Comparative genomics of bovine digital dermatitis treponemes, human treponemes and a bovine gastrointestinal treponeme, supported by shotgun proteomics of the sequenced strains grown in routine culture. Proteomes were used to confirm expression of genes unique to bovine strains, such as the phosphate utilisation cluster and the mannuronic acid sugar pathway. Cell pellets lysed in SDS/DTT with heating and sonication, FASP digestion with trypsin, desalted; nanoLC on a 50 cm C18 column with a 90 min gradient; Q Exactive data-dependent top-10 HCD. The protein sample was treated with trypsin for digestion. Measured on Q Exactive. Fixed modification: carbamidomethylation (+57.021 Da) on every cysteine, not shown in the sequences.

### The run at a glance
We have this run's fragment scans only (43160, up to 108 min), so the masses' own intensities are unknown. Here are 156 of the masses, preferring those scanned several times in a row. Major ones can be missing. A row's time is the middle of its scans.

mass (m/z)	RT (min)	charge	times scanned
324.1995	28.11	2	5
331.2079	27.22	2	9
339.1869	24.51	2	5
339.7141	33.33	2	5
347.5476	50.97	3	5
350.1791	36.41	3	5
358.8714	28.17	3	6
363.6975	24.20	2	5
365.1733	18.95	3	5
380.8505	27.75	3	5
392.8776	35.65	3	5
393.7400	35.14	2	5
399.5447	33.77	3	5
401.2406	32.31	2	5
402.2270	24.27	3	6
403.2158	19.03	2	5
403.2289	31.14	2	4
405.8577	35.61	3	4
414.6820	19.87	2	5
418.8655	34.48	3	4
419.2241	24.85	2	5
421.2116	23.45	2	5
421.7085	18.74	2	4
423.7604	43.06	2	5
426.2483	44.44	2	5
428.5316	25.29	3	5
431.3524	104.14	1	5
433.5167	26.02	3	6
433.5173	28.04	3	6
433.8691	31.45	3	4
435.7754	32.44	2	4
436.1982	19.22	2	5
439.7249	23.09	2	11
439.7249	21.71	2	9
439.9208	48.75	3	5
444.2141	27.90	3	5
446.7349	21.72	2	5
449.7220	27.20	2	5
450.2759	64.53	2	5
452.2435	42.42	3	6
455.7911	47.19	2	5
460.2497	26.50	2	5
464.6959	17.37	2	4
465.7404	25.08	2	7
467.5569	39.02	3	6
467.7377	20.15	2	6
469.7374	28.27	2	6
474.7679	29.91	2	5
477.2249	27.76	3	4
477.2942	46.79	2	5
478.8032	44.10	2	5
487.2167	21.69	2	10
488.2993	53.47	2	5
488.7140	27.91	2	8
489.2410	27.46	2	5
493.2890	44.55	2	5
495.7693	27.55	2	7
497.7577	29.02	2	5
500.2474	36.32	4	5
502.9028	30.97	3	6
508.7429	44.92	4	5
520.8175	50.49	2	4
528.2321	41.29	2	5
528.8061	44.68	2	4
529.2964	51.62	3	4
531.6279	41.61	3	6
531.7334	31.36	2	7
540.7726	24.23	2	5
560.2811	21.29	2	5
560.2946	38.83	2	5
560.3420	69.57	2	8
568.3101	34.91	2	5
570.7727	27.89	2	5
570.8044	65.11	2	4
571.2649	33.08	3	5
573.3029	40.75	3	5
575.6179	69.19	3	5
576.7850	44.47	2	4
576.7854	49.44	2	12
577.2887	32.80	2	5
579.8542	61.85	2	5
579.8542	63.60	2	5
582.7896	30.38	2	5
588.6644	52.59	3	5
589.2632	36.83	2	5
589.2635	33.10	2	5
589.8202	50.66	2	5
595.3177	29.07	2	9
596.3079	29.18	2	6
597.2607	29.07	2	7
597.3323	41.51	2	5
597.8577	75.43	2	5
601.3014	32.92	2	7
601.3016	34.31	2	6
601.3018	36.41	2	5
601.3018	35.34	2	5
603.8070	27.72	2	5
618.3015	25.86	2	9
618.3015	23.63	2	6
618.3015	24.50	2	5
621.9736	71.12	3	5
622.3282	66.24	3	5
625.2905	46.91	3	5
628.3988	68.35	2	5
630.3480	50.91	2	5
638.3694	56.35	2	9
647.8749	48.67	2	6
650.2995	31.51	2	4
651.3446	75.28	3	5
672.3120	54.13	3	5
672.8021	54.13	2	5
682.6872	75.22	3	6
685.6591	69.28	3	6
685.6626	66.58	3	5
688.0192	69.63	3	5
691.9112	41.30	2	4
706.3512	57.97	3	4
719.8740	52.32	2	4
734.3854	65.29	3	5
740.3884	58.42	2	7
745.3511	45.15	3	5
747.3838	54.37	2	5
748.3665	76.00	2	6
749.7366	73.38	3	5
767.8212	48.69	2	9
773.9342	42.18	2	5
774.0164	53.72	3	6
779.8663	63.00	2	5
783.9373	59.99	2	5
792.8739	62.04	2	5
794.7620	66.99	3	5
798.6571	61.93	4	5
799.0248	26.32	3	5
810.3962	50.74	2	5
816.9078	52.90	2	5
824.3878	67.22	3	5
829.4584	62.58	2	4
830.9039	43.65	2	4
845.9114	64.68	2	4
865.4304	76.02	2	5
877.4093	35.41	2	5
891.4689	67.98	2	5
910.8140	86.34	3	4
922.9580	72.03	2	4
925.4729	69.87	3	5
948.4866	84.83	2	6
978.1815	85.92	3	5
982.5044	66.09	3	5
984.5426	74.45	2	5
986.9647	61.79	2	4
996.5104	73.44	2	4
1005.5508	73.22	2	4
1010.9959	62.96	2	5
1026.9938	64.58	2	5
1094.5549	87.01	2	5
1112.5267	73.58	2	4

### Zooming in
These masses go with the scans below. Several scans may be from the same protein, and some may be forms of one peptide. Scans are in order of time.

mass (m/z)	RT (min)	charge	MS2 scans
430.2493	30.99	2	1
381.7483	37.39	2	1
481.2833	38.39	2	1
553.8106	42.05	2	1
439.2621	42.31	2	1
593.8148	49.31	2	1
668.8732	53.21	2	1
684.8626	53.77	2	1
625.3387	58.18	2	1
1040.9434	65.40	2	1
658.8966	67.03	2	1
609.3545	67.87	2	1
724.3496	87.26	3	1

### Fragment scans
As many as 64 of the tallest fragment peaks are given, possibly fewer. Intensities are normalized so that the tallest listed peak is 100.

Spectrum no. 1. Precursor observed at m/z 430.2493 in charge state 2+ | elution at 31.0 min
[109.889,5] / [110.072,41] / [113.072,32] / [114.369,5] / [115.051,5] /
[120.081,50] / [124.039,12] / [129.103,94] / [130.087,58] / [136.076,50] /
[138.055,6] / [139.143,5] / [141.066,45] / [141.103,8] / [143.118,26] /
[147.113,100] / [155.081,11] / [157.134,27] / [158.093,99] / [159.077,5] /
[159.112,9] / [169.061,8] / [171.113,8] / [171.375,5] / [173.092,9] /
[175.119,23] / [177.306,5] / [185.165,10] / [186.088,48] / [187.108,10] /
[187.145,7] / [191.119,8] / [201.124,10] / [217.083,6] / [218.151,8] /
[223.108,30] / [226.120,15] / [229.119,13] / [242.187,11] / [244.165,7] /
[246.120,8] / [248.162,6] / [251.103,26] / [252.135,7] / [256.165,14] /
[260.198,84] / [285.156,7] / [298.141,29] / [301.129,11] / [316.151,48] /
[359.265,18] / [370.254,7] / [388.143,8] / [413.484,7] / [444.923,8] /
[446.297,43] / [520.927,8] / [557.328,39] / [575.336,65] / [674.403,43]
Candidate: NAVESVLK - 99%
Assignments: 147.113 [y1], 260.198 [y2], 359.265 [y3], 446.297 [y4], 575.336 [y5], 674.403 [y6], 186.088 [b2], 285.156 [b3], 129.103 [y1-H2O], 130.087 [y1-NH3], 242.187 [y2-H2O], 557.328 [y5-H2O], 169.061 [b2-NH3], 158.093 [a2], 143.118 [internal-AV-CO], 159.112 [internal-SV-CO], 171.113 [internal-AV], 187.108 [internal-SV], 201.124 [internal-VE-CO], 217.083 [internal-ES], 229.119 [internal-VE], 298.141 [internal-VES-H2O], 316.151 [internal-VES]

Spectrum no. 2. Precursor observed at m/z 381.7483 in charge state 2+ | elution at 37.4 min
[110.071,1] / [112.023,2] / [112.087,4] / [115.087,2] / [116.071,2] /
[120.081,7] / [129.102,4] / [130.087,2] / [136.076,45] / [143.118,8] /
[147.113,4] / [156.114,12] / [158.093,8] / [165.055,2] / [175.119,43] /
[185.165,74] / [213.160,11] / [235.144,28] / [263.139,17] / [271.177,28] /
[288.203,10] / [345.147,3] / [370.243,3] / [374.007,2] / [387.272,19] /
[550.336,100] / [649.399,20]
Candidate: no reliable match

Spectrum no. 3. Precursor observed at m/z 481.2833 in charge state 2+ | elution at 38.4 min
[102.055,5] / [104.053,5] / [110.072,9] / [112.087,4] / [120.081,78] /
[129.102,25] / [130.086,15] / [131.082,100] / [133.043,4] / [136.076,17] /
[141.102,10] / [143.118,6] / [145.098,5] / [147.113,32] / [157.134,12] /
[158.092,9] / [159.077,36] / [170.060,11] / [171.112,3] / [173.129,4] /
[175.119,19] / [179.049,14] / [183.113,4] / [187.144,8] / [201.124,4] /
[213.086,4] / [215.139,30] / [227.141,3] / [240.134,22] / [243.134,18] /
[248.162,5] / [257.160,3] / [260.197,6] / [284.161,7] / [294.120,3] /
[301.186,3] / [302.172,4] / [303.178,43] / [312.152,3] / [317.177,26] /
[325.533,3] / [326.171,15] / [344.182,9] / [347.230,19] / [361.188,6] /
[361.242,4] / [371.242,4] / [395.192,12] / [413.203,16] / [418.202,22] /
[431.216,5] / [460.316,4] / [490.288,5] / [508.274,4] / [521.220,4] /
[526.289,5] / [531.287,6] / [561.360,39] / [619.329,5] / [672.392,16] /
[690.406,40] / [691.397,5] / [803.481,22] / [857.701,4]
Candidate: SALETLSIK - 99%
Assignments: 147.113 [y1], 260.197 [y2], 347.230 [y3], 460.316 [y4], 561.360 [y5], 690.406 [y6], 803.481 [y7], 159.077 [b2], 129.102 [y1-H2O], 130.086 [y1-NH3], 672.392 [y6-H2O], 131.082 [a2], 284.161 [internal-TLS-H2O], 302.172 [internal-TLS], 326.171 [internal-LET-H2O], 344.182 [internal-LET], 431.216 [internal-ETLS], 102.055 [imm(E)]

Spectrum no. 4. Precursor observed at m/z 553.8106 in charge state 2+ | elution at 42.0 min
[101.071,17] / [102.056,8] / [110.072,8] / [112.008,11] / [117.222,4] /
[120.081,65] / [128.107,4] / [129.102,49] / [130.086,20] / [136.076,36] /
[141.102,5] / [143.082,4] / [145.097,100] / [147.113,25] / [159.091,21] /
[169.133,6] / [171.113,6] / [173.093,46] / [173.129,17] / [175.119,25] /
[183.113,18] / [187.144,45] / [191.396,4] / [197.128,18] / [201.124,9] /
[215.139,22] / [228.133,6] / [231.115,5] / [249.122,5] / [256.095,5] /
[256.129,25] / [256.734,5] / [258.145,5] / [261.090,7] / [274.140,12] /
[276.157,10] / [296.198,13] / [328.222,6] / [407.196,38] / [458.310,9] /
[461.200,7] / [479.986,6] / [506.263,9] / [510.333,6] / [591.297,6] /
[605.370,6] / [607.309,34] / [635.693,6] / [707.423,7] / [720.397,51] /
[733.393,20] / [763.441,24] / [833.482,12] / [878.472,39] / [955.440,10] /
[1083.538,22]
Candidate: TATIITVMEK - 99%
Assignments: 147.113 [y1], 276.157 [y2], 407.196 [y3], 506.263 [y4], 607.309 [y5], 720.397 [y6], 833.482 [y7], 173.093 [b2], 274.140 [b3], 129.102 [y1-H2O], 130.086 [y1-NH3], 258.145 [y2-H2O], 256.129 [b3-H2O], 145.097 [a2], 328.222 [internal-TII], 102.056 [imm(E)]

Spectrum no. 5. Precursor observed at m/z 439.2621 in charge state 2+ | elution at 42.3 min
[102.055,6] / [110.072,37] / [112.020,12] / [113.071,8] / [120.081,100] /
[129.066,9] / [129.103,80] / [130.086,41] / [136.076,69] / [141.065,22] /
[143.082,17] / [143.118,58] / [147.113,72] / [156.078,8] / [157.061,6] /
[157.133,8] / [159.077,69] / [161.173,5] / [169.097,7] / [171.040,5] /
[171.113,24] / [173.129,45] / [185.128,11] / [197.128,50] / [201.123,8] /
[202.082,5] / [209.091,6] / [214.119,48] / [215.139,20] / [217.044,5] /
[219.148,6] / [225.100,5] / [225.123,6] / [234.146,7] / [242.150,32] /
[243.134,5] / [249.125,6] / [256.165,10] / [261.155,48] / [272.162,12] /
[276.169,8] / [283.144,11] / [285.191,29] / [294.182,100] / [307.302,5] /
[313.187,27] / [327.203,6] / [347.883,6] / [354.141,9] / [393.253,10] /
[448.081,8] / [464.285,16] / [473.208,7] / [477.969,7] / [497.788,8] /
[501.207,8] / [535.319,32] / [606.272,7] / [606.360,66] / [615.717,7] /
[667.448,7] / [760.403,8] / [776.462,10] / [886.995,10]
Candidate: TGLAAAVFK - 99%
Assignments: 147.113 [y1], 294.182 [y2], 393.253 [y3], 464.285 [y4], 535.319 [y5], 606.360 [y6], 776.462 [y8], 159.077 [b2], 272.162 [b3], 129.103 [y1-H2O], 130.086 [y1-NH3], 276.169 [y2-H2O], 141.065 [b2-H2O], 214.119 [internal-AAA], 242.150 [internal-GLA], 256.165 [internal-LAA], 313.187 [internal-GLAA], 327.203 [internal-LAAA], 120.081 [imm(F)]

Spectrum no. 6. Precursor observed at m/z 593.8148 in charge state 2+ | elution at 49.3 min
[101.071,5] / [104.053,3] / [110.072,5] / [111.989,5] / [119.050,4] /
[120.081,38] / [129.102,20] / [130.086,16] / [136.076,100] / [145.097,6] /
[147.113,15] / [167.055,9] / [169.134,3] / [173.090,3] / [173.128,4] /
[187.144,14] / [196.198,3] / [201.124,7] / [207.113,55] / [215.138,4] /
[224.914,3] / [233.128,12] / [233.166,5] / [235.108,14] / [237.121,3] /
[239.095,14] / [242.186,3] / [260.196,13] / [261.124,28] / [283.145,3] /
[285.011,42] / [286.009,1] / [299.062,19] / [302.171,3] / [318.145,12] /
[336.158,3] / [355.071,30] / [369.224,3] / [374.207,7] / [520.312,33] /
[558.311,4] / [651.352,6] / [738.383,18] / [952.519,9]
Candidate: AYTLSMPYIK - 99%
Assignments: 147.113 [y1], 260.196 [y2], 520.312 [y4], 651.352 [y5], 738.383 [y6], 952.519 [y8], 235.108 [b2], 336.158 [b3], 129.102 [y1-H2O], 130.086 [y1-NH3], 242.186 [y2-H2O], 318.145 [b3-H2O], 207.113 [a2], 173.128 [internal-LS-CO], 187.144 [internal-TL-CO], 201.124 [internal-LS], 215.138 [internal-TL], 233.128 [internal-PY-CO], 261.124 [internal-PY], 302.171 [internal-TLS], 374.207 [internal-PYI], 104.053 [imm(M)], 136.076 [imm(Y)]

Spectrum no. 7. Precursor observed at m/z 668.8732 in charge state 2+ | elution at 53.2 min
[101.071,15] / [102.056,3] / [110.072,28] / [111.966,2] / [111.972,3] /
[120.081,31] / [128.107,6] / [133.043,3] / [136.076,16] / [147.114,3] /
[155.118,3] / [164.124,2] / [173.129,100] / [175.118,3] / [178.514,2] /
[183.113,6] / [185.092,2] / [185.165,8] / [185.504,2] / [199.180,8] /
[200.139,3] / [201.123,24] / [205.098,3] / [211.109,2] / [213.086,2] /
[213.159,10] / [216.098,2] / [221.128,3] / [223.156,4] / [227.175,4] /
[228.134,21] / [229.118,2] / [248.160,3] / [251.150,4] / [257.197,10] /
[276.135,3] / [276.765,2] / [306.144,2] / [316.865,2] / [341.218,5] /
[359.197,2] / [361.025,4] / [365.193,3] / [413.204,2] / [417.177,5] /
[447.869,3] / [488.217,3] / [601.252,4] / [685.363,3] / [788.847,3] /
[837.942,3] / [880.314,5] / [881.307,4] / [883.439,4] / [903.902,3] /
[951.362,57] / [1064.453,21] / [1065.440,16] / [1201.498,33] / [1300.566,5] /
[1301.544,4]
Candidate: INIIYTIEETK - 60% or other - 40%
Assignments: 147.114 [y1], 248.160 [y2], 883.439 [y7], 228.134 [b2], 341.218 [b3], 211.109 [b2-NH3], 200.139 [a2], 102.056 [imm(E)], 136.076 [imm(Y)]

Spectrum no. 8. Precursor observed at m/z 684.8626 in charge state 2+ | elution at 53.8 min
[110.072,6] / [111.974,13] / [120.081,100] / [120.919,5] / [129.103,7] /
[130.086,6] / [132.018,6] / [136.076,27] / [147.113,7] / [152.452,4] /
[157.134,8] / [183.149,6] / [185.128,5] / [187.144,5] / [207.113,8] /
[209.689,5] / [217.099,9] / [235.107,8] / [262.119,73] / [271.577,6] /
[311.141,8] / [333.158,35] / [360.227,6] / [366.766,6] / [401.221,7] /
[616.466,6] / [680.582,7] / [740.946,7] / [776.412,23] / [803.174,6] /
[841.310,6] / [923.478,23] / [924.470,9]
Candidate: FNAIFSLSENVK - 99%
Assignments: 147.113 [y1], 360.227 [y3], 776.412 [y7], 923.478 [y8], 262.119 [b2], 333.158 [b3], 129.103 [y1-H2O], 130.086 [y1-NH3], 157.134 [internal-AI-CO], 185.128 [internal-AI], 207.113 [internal-FS-CO], 217.099 [internal-FS-H2O], 235.107 [internal-FS], 120.081 [imm(F)]

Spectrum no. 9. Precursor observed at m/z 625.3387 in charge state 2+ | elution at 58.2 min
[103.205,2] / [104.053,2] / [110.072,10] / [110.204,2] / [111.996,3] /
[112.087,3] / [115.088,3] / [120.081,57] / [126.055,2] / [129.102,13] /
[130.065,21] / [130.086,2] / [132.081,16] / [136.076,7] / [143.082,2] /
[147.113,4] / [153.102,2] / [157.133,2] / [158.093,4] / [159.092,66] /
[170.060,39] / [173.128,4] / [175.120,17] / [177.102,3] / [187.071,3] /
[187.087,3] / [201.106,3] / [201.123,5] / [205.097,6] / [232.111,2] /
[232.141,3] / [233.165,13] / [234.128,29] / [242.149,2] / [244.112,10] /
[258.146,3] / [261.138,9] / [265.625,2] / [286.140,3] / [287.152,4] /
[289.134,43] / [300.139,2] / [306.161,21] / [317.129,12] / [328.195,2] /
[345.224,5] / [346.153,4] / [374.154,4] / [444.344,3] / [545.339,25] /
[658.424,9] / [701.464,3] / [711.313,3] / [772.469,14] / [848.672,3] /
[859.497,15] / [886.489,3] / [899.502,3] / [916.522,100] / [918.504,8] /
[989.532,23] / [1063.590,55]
Candidate: WFGSNISLIGR - 99%
Assignments: 175.120 [y1], 232.141 [y2], 345.224 [y3], 545.339 [y5], 658.424 [y6], 772.469 [y7], 859.497 [y8], 916.522 [y9], 1063.590 [y10], 158.093 [y1-NH3], 328.195 [y3-NH3], 899.502 [y9-NH3], 306.161 [a2], 173.128 [internal-IS-CO], 177.102 [internal-FG-CO], 201.123 [internal-IS], 205.097 [internal-FG], 112.087 [imm(R-NH3)], 120.081 [imm(F)], 159.092 [imm(W)]

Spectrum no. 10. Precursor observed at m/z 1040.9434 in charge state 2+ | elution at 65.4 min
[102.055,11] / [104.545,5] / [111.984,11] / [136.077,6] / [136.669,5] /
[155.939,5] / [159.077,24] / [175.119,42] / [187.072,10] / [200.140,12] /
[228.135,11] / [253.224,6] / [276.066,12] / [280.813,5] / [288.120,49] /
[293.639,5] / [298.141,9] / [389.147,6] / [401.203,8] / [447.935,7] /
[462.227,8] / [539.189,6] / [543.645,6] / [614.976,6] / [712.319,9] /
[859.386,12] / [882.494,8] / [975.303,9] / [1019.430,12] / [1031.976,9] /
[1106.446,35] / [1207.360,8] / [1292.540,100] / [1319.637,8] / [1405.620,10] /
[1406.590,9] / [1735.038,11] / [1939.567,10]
Candidate: TGEIDCIWSCFSYTADR - 99%
Assignments: 175.119 [y1], 462.227 [y4], 712.319 [y6], 859.386 [y7], 1019.430 [y8], 1106.446 [y9], 1292.540 [y10], 1405.620 [y11], 159.077 [b2], 288.120 [b3], 401.203 [b4], 187.072 [internal-GE], 276.066 [internal-DC], 389.147 [internal-IDC], 102.055 [imm(E)], 136.077 [imm(Y)]

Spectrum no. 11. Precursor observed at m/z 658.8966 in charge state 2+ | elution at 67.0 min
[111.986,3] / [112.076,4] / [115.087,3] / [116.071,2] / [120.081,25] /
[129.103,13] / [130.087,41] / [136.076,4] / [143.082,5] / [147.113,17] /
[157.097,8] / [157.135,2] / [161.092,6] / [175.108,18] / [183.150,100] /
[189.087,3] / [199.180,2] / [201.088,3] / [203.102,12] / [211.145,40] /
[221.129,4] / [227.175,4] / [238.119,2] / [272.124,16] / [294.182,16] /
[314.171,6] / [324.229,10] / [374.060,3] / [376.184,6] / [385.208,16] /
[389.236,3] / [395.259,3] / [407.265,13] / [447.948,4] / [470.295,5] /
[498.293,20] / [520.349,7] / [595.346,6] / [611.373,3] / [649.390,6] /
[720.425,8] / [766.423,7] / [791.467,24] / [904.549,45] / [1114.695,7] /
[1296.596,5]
Candidate: TTPILAAELLFK - 99%
Assignments: 147.113 [y1], 294.182 [y2], 407.265 [y3], 520.349 [y4], 649.390 [y5], 720.425 [y6], 791.467 [y7], 904.549 [y8], 1114.695 [y10], 203.102 [b2], 129.103 [y1-H2O], 130.087 [y1-NH3], 175.108 [a2], 115.087 [internal-AA-CO], 143.082 [internal-AA], 183.150 [internal-PI-CO], 199.180 [internal-IL-CO], 201.088 [internal-AE], 211.145 [internal-PI], 227.175 [internal-IL], 272.124 [internal-AAE], 314.171 [internal-AEL], 324.229 [internal-PIL], 385.208 [internal-LAAE], 595.346 [internal-PILAAE], 120.081 [imm(F)]

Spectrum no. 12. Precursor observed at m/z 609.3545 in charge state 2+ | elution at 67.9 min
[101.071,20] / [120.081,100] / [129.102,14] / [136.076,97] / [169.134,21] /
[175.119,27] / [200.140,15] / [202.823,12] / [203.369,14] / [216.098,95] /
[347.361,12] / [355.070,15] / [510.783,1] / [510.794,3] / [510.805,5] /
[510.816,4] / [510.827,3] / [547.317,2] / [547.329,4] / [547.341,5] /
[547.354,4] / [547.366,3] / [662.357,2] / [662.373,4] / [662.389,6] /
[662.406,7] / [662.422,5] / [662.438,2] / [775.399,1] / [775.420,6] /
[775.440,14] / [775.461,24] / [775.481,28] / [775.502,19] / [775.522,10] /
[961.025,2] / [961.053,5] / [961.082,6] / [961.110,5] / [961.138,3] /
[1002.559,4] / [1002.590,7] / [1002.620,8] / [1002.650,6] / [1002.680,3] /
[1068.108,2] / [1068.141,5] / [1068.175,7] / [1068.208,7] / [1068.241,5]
Candidate: TNNILNLLFR - 30% or other - 70%
Assignments: 175.119 [y1], 662.406 [y5], 775.481 [y6], 1002.620 [y8], 216.098 [b2], 120.081 [imm(F)]

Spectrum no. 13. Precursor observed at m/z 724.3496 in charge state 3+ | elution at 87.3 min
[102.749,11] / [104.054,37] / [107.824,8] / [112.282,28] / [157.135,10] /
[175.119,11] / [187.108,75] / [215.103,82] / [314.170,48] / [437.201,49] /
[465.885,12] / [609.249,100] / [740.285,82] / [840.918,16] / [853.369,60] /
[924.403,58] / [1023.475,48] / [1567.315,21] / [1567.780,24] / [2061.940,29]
Candidate: no peptide assigned

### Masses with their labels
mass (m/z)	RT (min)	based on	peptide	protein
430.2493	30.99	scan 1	NAVESVLK	Amino acid ABC transporter amino acid-binding protein (S5ZSH8)
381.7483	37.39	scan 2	unknown	-
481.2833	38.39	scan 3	SALETLSIK	Amino acid ABC transporter amino acid-binding protein (S5ZSH8)
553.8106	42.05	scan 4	TATIITVMEK	Amino acid ABC transporter amino acid-binding protein (S5ZSH8)
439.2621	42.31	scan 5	TGLAAAVFK	TrkA family protein (S5ZRT6)
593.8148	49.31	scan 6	AYTLSMPYIK	Amino acid ABC transporter amino acid-binding protein (S5ZSH8)
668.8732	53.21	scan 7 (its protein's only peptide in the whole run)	INIIYTIEETK (uncertain)	Uncharacterized protein (S6A7S1), if the peptide is right (rests on one peptide)
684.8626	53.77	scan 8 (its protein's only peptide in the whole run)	FNAIFSLSENVK	Methyl-accepting chemotaxis protein (S6A964) (rests on one peptide)
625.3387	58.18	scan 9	WFGSNISLIGR	Amino acid ABC transporter amino acid-binding protein (S5ZSH8)
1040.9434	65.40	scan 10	TGEIDCIWSCFSYTADR	Amino acid ABC transporter amino acid-binding protein (S5ZSH8)
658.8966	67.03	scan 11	TTPILAAELLFK	TrkA family protein (S5ZRT6)
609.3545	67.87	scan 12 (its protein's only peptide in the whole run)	TNNILNLLFR (only a guess)	prcB, if the peptide is right (rests on one peptide)
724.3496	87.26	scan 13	unknown	-

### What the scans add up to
- Scans 1, 3, 4, 6, 9 and 10: 6 peptides of Amino acid ABC transporter amino acid-binding protein (TPE_0549, S5ZSH8, Treponema pedis). These scans cover residues 111-127, 130-149, 173-181, 252-259 and 274-284 of its 284 residues.
- Scans 5 and 11: 2 peptides of TrkA family protein (TPE_0264, S5ZRT6, Treponema pedis). These scans cover residues 127-138 and 223-231 of its 237 residues.